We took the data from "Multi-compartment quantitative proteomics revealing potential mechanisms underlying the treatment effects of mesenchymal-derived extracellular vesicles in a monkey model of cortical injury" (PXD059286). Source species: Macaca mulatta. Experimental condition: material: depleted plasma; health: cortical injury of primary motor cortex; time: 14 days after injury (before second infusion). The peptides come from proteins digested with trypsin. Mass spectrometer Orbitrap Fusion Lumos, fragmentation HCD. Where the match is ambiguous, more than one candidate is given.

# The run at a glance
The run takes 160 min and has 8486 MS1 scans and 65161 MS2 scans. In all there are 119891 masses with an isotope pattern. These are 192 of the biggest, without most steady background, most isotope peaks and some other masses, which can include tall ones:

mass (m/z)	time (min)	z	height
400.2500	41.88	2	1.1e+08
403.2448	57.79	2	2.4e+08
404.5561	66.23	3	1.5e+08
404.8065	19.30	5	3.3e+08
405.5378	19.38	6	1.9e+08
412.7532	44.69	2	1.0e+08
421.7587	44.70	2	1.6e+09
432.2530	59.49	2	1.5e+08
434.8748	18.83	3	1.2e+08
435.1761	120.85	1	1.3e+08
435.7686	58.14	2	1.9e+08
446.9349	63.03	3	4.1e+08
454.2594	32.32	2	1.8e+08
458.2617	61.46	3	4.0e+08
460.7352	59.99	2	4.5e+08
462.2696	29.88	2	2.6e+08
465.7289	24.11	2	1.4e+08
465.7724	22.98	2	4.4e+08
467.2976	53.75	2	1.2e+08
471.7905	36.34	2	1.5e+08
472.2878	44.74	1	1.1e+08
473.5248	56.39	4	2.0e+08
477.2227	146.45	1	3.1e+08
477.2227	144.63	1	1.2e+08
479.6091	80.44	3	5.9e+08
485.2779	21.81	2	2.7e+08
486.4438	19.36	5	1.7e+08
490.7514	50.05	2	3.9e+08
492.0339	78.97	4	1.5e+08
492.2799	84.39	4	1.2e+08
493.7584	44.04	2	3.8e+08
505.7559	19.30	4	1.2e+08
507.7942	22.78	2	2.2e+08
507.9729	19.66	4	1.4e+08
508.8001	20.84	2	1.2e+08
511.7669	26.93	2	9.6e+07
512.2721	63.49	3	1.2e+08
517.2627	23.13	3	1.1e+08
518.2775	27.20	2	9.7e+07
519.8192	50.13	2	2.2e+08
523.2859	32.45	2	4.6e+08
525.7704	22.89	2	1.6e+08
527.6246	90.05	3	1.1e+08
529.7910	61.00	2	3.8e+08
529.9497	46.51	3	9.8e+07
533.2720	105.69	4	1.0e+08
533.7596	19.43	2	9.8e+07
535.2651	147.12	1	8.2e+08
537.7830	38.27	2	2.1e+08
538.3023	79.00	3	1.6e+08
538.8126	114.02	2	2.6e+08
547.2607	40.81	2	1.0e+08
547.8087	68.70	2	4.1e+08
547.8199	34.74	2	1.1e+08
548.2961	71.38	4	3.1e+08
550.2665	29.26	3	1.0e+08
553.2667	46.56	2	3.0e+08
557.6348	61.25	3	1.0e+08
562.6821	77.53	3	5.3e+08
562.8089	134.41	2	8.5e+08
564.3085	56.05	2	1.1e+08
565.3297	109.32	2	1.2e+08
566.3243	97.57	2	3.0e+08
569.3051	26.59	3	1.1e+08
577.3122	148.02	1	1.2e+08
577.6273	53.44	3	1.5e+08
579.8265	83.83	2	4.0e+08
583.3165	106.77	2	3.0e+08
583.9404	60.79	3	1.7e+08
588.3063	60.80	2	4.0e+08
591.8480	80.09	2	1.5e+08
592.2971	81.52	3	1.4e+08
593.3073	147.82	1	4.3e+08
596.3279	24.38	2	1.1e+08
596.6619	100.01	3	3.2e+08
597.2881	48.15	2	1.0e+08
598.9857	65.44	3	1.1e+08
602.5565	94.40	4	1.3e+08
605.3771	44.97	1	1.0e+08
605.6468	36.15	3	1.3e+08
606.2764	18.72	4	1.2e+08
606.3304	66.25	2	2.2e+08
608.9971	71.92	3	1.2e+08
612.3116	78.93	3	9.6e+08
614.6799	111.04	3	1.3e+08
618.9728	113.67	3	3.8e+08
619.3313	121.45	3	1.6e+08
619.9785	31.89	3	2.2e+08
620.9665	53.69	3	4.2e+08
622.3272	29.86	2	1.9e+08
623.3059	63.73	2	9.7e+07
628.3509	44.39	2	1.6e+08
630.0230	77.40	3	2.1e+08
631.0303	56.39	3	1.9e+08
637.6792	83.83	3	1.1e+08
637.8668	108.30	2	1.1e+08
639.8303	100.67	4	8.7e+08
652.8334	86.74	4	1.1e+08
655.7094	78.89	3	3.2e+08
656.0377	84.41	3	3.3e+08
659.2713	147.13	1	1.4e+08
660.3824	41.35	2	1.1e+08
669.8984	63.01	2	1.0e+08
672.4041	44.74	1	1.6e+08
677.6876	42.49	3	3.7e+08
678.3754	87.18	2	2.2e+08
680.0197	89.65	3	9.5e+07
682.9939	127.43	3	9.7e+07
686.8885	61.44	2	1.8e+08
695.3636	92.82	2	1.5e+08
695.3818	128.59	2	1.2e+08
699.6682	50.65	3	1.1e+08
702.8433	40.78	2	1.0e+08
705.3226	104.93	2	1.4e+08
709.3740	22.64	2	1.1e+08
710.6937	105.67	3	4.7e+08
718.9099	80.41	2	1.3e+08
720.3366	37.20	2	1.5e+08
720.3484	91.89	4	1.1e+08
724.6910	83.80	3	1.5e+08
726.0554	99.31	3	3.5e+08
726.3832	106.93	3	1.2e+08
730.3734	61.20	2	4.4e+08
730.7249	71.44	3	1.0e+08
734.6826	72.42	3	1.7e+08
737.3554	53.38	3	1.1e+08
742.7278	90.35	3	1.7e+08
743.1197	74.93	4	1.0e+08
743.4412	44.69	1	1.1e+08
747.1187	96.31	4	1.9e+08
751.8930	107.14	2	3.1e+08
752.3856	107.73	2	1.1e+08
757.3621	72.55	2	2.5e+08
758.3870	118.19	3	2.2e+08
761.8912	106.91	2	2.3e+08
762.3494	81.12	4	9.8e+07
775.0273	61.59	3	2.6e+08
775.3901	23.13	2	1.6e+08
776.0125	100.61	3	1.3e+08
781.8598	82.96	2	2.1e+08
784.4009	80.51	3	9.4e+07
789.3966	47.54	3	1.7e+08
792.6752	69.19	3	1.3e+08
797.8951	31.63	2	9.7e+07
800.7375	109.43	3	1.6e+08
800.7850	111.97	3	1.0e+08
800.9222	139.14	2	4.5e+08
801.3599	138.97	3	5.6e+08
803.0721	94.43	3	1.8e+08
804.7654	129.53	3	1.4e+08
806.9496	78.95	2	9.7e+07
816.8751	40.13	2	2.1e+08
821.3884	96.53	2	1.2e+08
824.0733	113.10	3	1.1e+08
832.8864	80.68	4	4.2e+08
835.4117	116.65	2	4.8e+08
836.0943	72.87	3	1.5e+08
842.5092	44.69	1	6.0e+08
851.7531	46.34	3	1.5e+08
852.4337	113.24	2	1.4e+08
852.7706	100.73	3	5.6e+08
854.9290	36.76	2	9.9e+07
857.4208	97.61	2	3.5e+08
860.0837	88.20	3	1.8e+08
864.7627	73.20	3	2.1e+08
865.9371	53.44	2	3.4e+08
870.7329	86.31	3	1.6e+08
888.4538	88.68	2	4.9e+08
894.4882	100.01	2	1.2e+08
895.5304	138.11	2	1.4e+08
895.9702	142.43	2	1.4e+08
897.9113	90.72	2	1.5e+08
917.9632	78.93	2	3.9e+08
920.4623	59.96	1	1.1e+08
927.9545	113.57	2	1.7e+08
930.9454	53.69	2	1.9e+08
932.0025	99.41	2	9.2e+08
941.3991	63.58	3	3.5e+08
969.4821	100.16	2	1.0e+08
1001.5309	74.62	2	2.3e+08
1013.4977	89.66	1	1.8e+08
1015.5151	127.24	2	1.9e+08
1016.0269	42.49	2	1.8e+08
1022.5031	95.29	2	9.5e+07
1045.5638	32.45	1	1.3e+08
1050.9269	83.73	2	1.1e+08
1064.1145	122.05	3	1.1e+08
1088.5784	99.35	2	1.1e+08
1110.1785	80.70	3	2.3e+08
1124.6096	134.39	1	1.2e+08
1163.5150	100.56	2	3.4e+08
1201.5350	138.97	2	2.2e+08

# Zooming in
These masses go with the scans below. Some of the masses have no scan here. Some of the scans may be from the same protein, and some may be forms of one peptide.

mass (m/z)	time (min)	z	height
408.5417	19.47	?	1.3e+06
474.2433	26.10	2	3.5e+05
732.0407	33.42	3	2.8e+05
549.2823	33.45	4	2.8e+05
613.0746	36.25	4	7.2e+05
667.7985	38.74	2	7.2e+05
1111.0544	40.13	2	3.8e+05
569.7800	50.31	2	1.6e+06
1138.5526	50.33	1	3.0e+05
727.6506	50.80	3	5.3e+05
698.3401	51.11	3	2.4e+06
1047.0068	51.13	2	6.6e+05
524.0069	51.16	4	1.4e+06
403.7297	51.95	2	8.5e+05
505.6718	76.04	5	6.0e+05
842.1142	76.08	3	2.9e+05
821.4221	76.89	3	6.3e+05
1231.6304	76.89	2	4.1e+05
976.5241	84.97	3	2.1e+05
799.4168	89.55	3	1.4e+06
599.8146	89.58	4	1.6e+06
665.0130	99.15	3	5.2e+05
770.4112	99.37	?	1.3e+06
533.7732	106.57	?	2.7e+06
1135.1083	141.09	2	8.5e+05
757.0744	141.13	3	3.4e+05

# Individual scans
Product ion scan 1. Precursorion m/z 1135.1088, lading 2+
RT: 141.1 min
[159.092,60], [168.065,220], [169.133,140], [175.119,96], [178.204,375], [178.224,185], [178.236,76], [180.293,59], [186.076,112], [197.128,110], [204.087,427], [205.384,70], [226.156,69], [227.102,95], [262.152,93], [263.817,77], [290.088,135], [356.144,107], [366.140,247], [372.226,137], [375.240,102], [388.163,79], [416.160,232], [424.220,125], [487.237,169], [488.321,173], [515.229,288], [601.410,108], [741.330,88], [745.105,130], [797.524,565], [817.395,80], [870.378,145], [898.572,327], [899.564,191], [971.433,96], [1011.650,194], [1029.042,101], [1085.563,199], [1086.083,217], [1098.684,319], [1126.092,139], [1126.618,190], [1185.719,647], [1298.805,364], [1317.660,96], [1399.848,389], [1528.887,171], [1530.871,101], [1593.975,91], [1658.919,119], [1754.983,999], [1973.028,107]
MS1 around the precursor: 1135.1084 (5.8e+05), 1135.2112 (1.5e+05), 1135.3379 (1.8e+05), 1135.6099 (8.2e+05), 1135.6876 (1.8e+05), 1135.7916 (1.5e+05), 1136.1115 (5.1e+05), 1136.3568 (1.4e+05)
Top candidate: VPTGC[Carbamidomethyl]PEQ[Deamidated]TLSSLTPVIILSR, probability 99%
Annotation: {"1754.983": "y16", "1185.719": "y11", "797.524": "y7", "1399.848": "y13", "1298.805": "y12", "898.572": "y8", "1098.684": "y10", "515.229": "b5", "416.160": "PTGC[Carbamidomethyl] internal", "1085.563": "y20^2", "1011.650": "y9", "1126.618": "parent-NH3^2", "488.321": "y4", "1528.887": "y14", "487.237": "a5", "870.378": "b8", "169.133": "a2", "1126.092": "parent-H2O^2", "197.128": "b2", "601.410": "y5", "356.144": "PEQ[Deamidated] internal", "375.240": "y3", "175.119": "y1", "971.433": "b9", "227.102": "PE internal", "262.152": "y2", "741.330": "b7"}

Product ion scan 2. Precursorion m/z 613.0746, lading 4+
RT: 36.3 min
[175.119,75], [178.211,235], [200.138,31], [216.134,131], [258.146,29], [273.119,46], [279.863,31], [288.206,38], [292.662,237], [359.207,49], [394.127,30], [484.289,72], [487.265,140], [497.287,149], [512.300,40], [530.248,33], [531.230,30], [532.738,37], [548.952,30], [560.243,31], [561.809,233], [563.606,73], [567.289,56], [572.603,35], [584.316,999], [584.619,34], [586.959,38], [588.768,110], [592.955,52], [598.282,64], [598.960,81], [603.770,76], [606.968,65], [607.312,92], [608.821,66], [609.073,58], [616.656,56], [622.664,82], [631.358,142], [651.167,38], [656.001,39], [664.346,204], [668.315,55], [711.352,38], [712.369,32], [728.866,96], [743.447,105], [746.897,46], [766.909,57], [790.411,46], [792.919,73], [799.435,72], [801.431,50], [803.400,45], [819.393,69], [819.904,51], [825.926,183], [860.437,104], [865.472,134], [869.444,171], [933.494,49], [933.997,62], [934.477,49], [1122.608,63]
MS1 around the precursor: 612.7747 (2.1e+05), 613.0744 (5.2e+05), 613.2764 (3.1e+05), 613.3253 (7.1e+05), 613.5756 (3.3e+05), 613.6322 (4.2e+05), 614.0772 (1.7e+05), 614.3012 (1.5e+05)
Top candidate: VRVEFPHKEPLC[Carbamidomethyl]SASKPGAPSR, probability 99%
Annotation: {"584.316": "y6", "292.662": "y6^2", "561.809": "b9^2", "664.346": "y13^2", "825.926": "b14^2", "869.444": "b15^2", "497.287": "b8^2", "631.358": "b5", "487.265": "y5", "865.472": "b7", "216.134": "SK internal", "860.437": "b15-H2O^2", "728.866": "y14^2", "607.312": "y12-NH3^2", "622.664": "b16^3", "175.119": "y1", "792.919": "y15^2", "484.289": "b4", "799.435": "y8", "608.821": "parent-NH3^4", "1122.608": "b9", "933.997": "b16^2+i", "609.073": "parent-NH3^4+i", "567.289": "y6-NH3", "933.494": "b16^2", "359.207": "y3", "790.411": "b13^2", "746.897": "b12^2", "656.001": "y18^3", "258.146": "KE internal"}

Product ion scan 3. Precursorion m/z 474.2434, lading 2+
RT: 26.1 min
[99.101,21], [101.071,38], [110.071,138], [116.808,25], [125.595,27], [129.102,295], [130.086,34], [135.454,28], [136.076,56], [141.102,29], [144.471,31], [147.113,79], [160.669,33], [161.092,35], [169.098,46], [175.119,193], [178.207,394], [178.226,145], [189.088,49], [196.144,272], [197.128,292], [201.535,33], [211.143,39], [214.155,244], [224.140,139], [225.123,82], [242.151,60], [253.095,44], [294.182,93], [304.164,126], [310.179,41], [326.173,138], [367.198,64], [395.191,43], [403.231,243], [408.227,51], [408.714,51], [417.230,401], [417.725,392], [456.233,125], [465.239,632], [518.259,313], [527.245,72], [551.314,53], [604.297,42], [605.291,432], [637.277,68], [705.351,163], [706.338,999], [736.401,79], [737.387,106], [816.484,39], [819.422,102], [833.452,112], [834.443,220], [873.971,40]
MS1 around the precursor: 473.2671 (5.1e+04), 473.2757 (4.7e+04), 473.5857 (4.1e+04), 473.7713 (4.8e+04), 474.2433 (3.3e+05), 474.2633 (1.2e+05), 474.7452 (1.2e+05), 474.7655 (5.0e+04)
Top candidate: QLTSDVER, probability 99%
Annotation: {"706.338": "y6", "465.239": "parent-H2O^2", "605.291": "y5", "518.259": "y4", "214.155": "a2", "403.231": "y3", "175.119": "y1", "224.140": "b2-H2O", "326.173": "b3-NH3", "304.164": "y2", "819.422": "y7", "225.123": "b2-NH3", "527.245": "b5-H2O", "242.151": "b2", "189.088": "TS internal", "101.071": "a1", "161.092": "TS-CO internal"}

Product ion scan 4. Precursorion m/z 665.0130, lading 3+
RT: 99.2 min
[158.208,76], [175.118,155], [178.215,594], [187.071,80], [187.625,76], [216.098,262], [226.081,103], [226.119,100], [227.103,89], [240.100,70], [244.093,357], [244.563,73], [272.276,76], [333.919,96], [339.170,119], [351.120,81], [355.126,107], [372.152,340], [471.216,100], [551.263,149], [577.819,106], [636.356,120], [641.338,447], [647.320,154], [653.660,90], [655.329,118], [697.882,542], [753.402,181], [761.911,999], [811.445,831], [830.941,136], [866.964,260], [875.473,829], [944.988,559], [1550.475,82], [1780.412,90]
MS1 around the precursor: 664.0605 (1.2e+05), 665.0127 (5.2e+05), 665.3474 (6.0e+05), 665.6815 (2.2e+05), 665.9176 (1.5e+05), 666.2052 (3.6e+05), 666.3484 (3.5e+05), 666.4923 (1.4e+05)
Top candidate: NEQVQIQAVLYNFRDR, probability 90%
Annotation: {"761.911": "y12^2", "811.445": "y13^2", "875.473": "y14^2", "697.882": "y11^2", "641.338": "y10^2", "244.093": "b2", "372.152": "b3", "216.098": "a2", "866.964": "y14-NH3^2", "753.402": "y12-NH3^2", "175.118": "y1", "355.126": "b3-NH3", "226.081": "b2-H2O", "471.216": "b4"}

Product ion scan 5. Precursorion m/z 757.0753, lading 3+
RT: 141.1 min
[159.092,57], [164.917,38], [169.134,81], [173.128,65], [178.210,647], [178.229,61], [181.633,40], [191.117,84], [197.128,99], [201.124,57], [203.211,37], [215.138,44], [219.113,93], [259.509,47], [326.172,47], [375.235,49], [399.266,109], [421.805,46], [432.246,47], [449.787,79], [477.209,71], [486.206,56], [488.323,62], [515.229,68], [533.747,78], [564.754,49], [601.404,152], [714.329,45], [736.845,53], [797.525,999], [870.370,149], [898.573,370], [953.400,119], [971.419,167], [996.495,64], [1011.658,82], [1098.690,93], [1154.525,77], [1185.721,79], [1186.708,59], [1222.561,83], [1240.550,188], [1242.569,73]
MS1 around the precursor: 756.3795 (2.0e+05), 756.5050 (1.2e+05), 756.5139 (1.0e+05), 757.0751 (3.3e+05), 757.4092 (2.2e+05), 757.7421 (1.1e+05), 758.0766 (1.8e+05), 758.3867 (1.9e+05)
Same neutral mass as scan 1, in a different charge state and at about the same time. Recurring here: scan 1's y3, y4, y5, y7, y8, y9, y10 and y11.
Top candidate: VPTGC[Carbamidomethyl]PEQ[Deamidated]TLSSLTPVIILSR, probability 90%
Annotation: {"797.525": "y7", "898.573": "y8", "1240.550": "b12-H2O", "971.419": "b9", "601.404": "y5", "870.370": "b8", "953.400": "b9-H2O", "399.266": "y7^2", "197.128": "b2", "1098.690": "y10", "1011.658": "y9", "169.134": "a2", "1185.721": "y11", "449.787": "y8^2", "515.229": "b5", "173.128": "LS-CO internal", "488.323": "y4", "201.124": "LS internal", "375.235": "y3", "215.138": "TL internal"}

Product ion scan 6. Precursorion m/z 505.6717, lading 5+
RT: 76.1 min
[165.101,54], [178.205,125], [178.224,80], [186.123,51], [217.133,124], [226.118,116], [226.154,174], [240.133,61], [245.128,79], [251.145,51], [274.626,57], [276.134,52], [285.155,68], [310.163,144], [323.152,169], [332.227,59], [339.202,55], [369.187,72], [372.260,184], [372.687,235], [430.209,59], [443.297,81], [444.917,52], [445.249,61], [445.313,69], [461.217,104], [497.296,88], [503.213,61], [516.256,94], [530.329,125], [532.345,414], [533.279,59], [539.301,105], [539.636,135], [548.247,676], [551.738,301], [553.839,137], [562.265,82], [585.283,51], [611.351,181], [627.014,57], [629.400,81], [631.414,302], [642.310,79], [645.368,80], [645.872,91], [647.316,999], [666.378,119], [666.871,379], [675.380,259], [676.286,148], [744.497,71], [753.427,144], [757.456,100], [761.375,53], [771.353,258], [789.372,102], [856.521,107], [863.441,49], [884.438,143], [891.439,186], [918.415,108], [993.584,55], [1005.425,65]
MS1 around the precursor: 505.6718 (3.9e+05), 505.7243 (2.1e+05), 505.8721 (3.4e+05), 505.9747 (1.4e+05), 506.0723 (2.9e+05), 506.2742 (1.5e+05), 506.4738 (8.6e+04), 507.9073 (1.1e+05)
Top candidate: FREDVPFQGVQDLHVQVSAPKK, probability 99%
Annotation: {"647.316": "b5", "548.247": "b4", "666.871": "y12-NH3^2", "675.380": "y12^2", "372.687": "b6^2", "891.439": "b7", "372.260": "y3", "611.351": "y11^2", "226.154": "PK internal", "753.427": "y14^2", "884.438": "b15^2", "553.839": "y10^2", "530.329": "y5", "217.133": "PF-CO internal", "666.378": "y12-H2O^2", "856.521": "y8", "757.456": "y7", "497.296": "y9^2", "443.297": "y4", "629.400": "y6", "245.128": "PF internal", "285.155": "QGV internal", "430.209": "PFQG internal", "274.626": "b4^2", "993.584": "y9", "276.134": "FQ internal", "863.441": "a7"}

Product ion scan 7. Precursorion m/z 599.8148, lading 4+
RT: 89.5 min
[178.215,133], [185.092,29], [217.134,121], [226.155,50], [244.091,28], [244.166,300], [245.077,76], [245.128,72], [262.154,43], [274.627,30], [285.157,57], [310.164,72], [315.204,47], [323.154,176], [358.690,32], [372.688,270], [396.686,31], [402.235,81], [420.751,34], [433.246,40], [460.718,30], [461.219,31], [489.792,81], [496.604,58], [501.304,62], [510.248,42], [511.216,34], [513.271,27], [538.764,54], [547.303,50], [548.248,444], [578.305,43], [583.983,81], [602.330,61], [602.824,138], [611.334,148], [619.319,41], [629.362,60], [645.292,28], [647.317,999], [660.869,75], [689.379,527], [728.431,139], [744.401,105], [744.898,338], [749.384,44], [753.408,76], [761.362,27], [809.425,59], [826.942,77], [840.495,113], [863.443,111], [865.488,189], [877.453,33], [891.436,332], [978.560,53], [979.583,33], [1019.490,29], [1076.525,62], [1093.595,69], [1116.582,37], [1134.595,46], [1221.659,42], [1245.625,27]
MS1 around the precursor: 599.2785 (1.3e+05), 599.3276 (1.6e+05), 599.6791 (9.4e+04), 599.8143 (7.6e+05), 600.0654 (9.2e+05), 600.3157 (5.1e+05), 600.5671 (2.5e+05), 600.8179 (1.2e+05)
Against scan 6, this peptide measures about 128.09 Da lighter. The peaks in common include scan 6's b4, b4^2, b5, b6^2 and b7. Moved by the same mass: scan 6's y3 to 244.166 (y2 here), y4 to 315.204 (y3 here), y5 to 402.235 (y4 here), y6 to 501.304 (y5 here), y7 to 629.362 (y6 here).
Top candidate: FREDVPFQGVQDLHVQVSAPK, probability 99%
Annotation: {"647.317": "b5", "689.379": "y13^2", "548.248": "b4", "744.898": "y14-NH3^2", "891.436": "b7", "244.166": "y2", "372.688": "b6^2", "865.488": "y8", "611.334": "y11^2", "728.431": "y7", "602.824": "y11-NH3^2", "217.134": "PF-CO internal", "863.443": "a7", "744.401": "y14-H2O^2", "583.983": "y16^3", "489.792": "y9^2", "402.235": "y4", "826.942": "y15^2", "753.408": "y14^2", "245.077": "ED internal", "660.869": "y12^2", "245.128": "PF internal", "1093.595": "y10", "1076.525": "b9", "501.304": "y5", "602.330": "y11-H2O^2", "629.362": "y6", "285.157": "QGV internal", "538.764": "b9^2", "547.303": "y10^2", "226.155": "y2-H2O", "315.204": "y3", "510.248": "b8^2", "1221.659": "y11", "619.319": "a5", "433.246": "y8^2", "274.627": "b4^2", "1019.490": "b8", "244.091": "QD internal"}

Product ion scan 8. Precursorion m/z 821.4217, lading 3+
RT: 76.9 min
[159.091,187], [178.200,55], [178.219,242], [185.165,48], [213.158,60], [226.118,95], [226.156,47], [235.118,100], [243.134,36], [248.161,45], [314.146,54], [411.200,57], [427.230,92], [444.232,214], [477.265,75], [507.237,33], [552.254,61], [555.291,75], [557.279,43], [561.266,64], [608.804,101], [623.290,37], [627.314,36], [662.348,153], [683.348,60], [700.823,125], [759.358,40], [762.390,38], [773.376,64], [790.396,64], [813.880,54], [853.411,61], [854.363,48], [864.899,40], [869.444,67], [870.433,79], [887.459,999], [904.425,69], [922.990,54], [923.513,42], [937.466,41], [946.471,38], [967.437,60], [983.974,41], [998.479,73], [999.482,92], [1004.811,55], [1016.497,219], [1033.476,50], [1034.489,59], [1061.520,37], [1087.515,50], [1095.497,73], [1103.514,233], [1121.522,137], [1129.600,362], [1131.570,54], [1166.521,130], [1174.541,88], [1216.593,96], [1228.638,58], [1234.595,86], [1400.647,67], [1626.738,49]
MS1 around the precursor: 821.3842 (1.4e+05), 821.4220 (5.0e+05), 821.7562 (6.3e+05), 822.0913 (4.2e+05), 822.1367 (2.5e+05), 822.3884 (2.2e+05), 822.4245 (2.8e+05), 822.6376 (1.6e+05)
Top candidate: AGGQIQQTSYSIVLEPQGQTQTK, probability 99%
Annotation: {"887.459": "y8", "1129.600": "y10", "1103.514": "b11-H2O", "1016.497": "y9", "444.232": "y8^2", "662.348": "y6", "1121.522": "b11", "1216.593": "b12-H2O", "226.118": "PQ internal", "999.482": "y9-NH3", "427.230": "b5", "1234.595": "b12", "870.433": "y8-NH3", "477.265": "y4", "555.291": "b6", "998.479": "y9-H2O", "869.444": "y8-H2O", "773.376": "y7-NH3", "790.396": "y7", "853.411": "b9-H2O", "683.348": "b7", "213.158": "IV internal", "1034.489": "b10", "1228.638": "y11", "411.200": "PQGQ internal", "314.146": "b4", "185.165": "IV-CO internal", "248.161": "y2", "243.134": "LE internal"}

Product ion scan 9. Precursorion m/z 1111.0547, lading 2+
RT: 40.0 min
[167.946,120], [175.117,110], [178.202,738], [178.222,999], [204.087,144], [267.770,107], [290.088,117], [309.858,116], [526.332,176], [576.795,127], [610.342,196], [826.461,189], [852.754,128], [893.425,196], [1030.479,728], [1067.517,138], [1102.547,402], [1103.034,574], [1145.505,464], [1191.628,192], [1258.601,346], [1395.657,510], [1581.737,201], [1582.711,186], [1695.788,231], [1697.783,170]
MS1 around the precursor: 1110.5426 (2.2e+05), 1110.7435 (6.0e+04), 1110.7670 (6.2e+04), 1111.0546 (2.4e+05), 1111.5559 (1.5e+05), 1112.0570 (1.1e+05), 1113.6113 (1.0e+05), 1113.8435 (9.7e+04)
Top candidate: KALNVNWHIDHNNAYQQR, probability 90%
Annotation: {"1030.479": "y8", "1395.657": "y11", "1145.505": "y9", "1102.547": "parent-NH3^2", "1258.601": "y10", "1695.788": "y13", "1581.737": "y12", "893.425": "y7", "1191.628": "b10", "826.461": "b7", "526.332": "b5", "175.117": "y1"}

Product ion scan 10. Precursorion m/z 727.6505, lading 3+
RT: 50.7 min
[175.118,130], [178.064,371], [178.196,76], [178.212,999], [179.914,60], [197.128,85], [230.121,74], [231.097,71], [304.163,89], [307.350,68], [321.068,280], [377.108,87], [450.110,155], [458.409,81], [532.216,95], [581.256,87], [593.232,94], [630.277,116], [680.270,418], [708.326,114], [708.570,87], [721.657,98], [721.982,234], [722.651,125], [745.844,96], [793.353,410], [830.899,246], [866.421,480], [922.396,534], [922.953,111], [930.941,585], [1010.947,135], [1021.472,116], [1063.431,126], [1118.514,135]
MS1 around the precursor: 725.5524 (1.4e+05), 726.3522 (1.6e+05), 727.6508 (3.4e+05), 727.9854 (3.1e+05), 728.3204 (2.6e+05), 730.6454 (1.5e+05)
Top candidate: C[Carbamidomethyl]C[Carbamidomethyl]EAGLRESPVELSC[Carbamidomethyl]EER, probability 99%
Annotation: {"930.941": "y16^2", "922.396": "y7", "866.421": "y15^2", "680.270": "y5", "793.353": "y6", "321.068": "b2", "830.899": "y14^2", "721.982": "parent-NH3^3", "450.110": "b3", "1010.947": "y17^2", "1118.514": "y9", "175.118": "y1", "1063.431": "b9", "630.277": "b11^2", "1021.472": "y8", "721.657": "parent-H2O^3", "745.844": "y12^2", "532.216": "b9^2", "593.232": "y4", "304.163": "y2", "197.128": "PV internal"}

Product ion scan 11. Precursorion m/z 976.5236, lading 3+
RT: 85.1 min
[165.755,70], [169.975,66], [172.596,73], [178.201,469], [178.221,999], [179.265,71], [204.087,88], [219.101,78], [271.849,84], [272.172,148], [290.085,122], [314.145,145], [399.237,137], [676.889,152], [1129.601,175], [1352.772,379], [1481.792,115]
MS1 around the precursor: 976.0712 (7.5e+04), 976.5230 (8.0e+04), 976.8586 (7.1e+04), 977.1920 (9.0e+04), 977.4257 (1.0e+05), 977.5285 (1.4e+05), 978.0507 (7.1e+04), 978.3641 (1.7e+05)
Against scan 8, this peptide measures about 465.31 Da heavier. Shared peaks include scan 8's b4. Moved by the same mass, divided by the ion's charge: that scan's y8 to 1352.772 (y12 here), y8^2 to 676.889 (y12^2 here), y9 to 1481.792 (y13 here).
Top candidate: AGGQIQQTSYSIVLEPQGQTQTKLVPR, probability 60%
Annotation: {"1352.772": "y12", "676.889": "y12^2", "272.172": "y2", "314.145": "b4", "1481.792": "y13"}

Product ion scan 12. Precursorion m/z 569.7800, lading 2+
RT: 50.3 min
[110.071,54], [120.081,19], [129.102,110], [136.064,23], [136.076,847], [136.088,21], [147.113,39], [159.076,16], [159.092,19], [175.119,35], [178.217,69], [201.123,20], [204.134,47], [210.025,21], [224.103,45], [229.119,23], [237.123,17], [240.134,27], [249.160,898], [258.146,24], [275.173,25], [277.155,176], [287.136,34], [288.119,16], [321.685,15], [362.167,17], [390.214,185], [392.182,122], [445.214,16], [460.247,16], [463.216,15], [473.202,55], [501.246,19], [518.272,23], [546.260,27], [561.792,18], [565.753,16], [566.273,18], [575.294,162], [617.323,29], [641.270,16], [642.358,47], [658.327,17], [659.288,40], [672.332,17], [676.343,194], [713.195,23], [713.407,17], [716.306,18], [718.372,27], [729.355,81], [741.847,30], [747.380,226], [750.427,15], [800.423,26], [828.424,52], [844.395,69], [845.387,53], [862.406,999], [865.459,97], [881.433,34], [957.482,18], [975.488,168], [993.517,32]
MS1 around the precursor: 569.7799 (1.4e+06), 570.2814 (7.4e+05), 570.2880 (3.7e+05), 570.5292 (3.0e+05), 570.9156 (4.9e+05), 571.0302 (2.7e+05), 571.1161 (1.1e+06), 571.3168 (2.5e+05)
Top candidate: YLDATGQWGK, probability 99%
Annotation: {"862.406": "y8", "249.160": "a2", "136.076": "immonium Y", "747.380": "y7", "676.343": "y6", "390.214": "y3", "277.155": "b2", "975.488": "y9", "575.294": "y5", "392.182": "b3", "129.102": "y1-H2O", "844.395": "y8-H2O", "845.387": "y8-NH3", "204.134": "y2", "147.113": "y1", "287.136": "TGQ internal", "546.260": "b5-H2O", "229.119": "LD internal", "518.272": "y4", "201.123": "LD-CO internal", "501.246": "y4-NH3", "159.092": "immonium W", "957.482": "y9-H2O", "658.327": "y6-H2O", "288.119": "DAT internal", "159.076": "TG internal", "463.216": "b4"}

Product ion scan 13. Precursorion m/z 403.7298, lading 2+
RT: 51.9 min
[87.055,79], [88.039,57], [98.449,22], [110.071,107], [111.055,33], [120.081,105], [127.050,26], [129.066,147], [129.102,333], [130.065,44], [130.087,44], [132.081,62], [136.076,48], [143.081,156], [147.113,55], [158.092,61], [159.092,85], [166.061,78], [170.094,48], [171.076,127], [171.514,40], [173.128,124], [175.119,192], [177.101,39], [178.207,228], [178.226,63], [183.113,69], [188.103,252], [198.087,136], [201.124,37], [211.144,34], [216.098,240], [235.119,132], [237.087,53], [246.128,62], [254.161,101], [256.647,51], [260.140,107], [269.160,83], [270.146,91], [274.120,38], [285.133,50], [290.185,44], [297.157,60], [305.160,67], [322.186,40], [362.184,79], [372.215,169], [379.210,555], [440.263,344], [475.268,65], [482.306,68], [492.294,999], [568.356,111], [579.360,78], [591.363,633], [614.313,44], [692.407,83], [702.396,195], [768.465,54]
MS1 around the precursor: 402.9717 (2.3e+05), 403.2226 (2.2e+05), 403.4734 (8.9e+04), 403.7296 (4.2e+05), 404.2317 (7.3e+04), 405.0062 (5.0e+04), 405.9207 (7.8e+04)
Top candidate: NTVLGFR, probability 99%
Annotation: {"492.294": "y4", "591.363": "y5", "379.210": "y3", "188.103": "a2", "216.098": "b2", "175.119": "y1", "198.087": "b2-H2O", "173.128": "TV-CO internal", "120.081": "immonium F", "692.407": "y6", "362.184": "y3-NH3", "87.055": "a1", "183.113": "TV-H2O internal", "305.160": "y2-NH3", "475.268": "y4-NH3", "158.092": "y1-NH3", "297.157": "b3-H2O", "322.186": "y2", "201.124": "TV internal"}

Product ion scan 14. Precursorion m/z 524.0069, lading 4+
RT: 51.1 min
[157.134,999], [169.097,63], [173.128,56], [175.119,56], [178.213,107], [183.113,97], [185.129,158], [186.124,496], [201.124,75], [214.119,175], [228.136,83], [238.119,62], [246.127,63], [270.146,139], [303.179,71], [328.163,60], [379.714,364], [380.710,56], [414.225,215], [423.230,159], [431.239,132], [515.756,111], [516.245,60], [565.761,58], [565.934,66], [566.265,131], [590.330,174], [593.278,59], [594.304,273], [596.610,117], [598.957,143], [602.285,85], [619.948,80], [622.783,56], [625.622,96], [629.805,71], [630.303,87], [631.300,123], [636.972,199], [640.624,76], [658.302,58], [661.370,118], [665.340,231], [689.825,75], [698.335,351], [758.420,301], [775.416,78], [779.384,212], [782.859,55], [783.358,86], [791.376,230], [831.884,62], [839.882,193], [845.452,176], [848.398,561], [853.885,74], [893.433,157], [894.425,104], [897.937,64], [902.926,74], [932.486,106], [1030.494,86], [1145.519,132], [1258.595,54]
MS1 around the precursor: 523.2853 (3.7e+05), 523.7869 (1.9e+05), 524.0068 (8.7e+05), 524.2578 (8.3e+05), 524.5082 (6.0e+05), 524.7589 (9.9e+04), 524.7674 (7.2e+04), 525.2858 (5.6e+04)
Compared with scan 9, the neutral mass is about 128.10 Da lighter. Shared peaks include that scan's y1, y7, y8, y9 and y10.
Top candidate: ALNVNWHIDHNNAYQQR, probability 99%
Annotation: {"157.134": "a2", "848.398": "y13^2", "186.124": "NV-CO internal", "698.335": "y11^2", "594.304": "y4", "665.340": "y5", "791.376": "y12^2", "779.384": "y6", "636.972": "y15^3", "839.882": "y13-NH3^2", "214.119": "NV internal", "185.129": "b2", "893.433": "y7", "598.957": "y14^3", "1145.519": "y9", "431.239": "y3", "566.265": "y13^3+i", "630.303": "y10^2+i", "783.358": "y12-NH3^2+i", "1030.494": "y8", "228.136": "LN internal", "689.825": "y11-NH3^2", "303.179": "y2", "629.805": "y10^2", "565.934": "y13^3", "897.937": "y14^2", "328.163": "NVN internal", "175.119": "y1", "782.859": "y12-NH3^2", "1258.595": "y10"}
Probable second peptide in the scan: LSSPATLNSR (2+), giving b2 201.124, y5 590.330, y6 661.370, y7 758.420, y8 845.452, y9 932.486

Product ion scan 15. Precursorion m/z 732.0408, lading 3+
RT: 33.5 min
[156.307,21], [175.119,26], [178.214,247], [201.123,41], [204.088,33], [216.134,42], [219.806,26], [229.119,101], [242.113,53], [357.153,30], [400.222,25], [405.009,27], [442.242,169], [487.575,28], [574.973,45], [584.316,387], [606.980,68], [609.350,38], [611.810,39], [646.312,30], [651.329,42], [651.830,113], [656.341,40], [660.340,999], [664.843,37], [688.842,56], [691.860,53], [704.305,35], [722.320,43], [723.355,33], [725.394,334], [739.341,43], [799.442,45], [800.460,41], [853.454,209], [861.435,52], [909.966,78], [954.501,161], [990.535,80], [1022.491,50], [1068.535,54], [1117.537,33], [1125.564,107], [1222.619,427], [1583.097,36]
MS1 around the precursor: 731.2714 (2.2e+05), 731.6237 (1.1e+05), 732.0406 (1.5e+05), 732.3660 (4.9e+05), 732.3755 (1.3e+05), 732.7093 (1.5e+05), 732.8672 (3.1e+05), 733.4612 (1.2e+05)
Against scan 2, this peptide measures about 255.17 Da lighter. Recurring here: that scan's y1, y6 and y8. Shifted by that mass: scan 2's b4 to 229.119 (b2 here).
Top candidate: VEFPHKEPLC[Carbamidomethyl]SASKPGAPSR, probability 90%
Annotation: {"584.316": "y6", "853.454": "y9-NH3", "229.119": "b2", "909.966": "y17^2", "606.980": "y17^3", "861.435": "y16^2", "799.442": "y8", "201.123": "a2", "1117.537": "y11", "175.119": "y1", "400.222": "y8^2"}

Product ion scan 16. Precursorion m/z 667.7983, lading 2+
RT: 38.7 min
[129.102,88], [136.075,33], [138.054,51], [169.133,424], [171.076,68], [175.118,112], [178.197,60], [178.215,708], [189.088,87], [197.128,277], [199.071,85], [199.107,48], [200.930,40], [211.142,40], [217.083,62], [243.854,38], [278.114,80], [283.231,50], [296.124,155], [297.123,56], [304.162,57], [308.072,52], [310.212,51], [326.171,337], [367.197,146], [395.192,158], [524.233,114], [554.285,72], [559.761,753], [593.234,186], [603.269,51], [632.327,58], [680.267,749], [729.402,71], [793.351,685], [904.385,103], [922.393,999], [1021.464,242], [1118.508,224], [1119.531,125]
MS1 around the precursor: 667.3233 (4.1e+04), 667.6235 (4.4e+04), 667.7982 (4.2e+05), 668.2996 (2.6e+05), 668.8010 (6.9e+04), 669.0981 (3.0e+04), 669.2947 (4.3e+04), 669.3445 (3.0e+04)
Against scan 10, this peptide measures about 846.35 Da lighter. Shared peaks include that scan's y1, y2, y4, y5, y6, y7, y8 and y9. Shifted by that mass: scan 10's b9 to 217.083 (b2 here).
Top candidate: ESPVELSC[Carbamidomethyl]EER, probability 99%
Annotation: {"922.393": "y7", "559.761": "y9^2", "680.267": "y5", "793.351": "y6", "169.133": "PV-CO internal", "326.171": "PVE internal", "197.128": "PV internal", "1021.464": "y8", "1118.508": "y9", "593.234": "y4", "395.192": "b4-H2O", "296.124": "b3-H2O", "524.233": "b5-H2O", "175.118": "y1", "904.385": "y7-H2O", "189.088": "a2", "199.071": "b2-H2O", "217.083": "b2", "304.162": "y2"}

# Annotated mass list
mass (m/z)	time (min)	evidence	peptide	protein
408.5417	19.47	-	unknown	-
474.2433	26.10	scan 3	QLTSDVER	Complement C3 (A0A1D5QCC0)
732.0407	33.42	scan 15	VEFPHKEPLC[Carbamidomethyl]SASKPGAPSR	Complement C3 (A0A1D5QCC0)
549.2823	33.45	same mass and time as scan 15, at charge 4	VEFPHKEPLC[Carbamidomethyl]SASKPGAPSR	Complement C3 (A0A1D5QCC0)
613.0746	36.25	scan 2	VRVEFPHKEPLC[Carbamidomethyl]SASKPGAPSR	Complement C3 (A0A1D5QCC0)
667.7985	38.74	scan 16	ESPVELSC[Carbamidomethyl]EER	Complement C3 (A0A1D5QCC0)
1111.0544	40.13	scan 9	KALNVNWHIDHNNAYQQR	Complement C3 (A0A1D5QCC0)
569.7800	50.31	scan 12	YLDATGQWGK	Complement C3 (A0A1D5QCC0)
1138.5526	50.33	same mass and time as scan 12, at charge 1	YLDATGQWGK	Complement C3 (A0A1D5QCC0)
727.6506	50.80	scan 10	C[Carbamidomethyl]C[Carbamidomethyl]EAGLRESPVELSC[Carbamidomethyl]EER	Complement C3 (A0A1D5QCC0)
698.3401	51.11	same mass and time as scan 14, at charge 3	ALNVNWHIDHNNAYQQR	Complement C3 (A0A1D5QCC0)
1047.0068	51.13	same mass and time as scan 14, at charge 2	ALNVNWHIDHNNAYQQR	Complement C3 (A0A1D5QCC0)
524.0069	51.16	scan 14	ALNVNWHIDHNNAYQQR	Complement C3 (A0A1D5QCC0)
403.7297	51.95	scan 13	NTVLGFR	Complement C3 (A0A1D5QCC0)
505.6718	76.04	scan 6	FREDVPFQGVQDLHVQVSAPKK	Complement C3 (A0A1D5QCC0)
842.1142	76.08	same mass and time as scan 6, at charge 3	FREDVPFQGVQDLHVQVSAPKK	Complement C3 (A0A1D5QCC0)
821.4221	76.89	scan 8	AGGQIQQTSYSIVLEPQGQTQTK	Complement C3 (A0A1D5QCC0)
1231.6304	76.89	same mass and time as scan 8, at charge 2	AGGQIQQTSYSIVLEPQGQTQTK	Complement C3 (A0A1D5QCC0)
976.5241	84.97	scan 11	AGGQIQQTSYSIVLEPQGQTQTKLVPR (uncertain)	Complement C3 (A0A1D5QCC0), if the peptide is right
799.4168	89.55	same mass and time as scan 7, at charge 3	FREDVPFQGVQDLHVQVSAPK	Complement C3 (A0A1D5QCC0)
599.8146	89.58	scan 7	FREDVPFQGVQDLHVQVSAPK	Complement C3 (A0A1D5QCC0)
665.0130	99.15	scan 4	NEQVQIQAVLYNFRDR	Complement C3 (A0A1D5QCC0)
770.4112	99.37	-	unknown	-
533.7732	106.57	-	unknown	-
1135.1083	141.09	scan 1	VPTGC[Carbamidomethyl]PEQ[Deamidated]TLSSLTPVIILSR	Complement C3 (A0A1D5QCC0)
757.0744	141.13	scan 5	VPTGC[Carbamidomethyl]PEQ[Deamidated]TLSSLTPVIILSR	Complement C3 (A0A1D5QCC0)

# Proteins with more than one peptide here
- Scans 1, 2, 3, 4, 5, 6, 7, 8, 9, 10, 12, 13, 14, 15 and 16: 14 peptides of Complement C3 (LOC714514, A0A1D5QCC0). These scans cover residues 786-803, 935-950, 954-975, 1023-1045, 1091-1121, 1369-1407, 1505-1512 and 1540-1546 of its 1747 residues. Scan 11 may belong here too.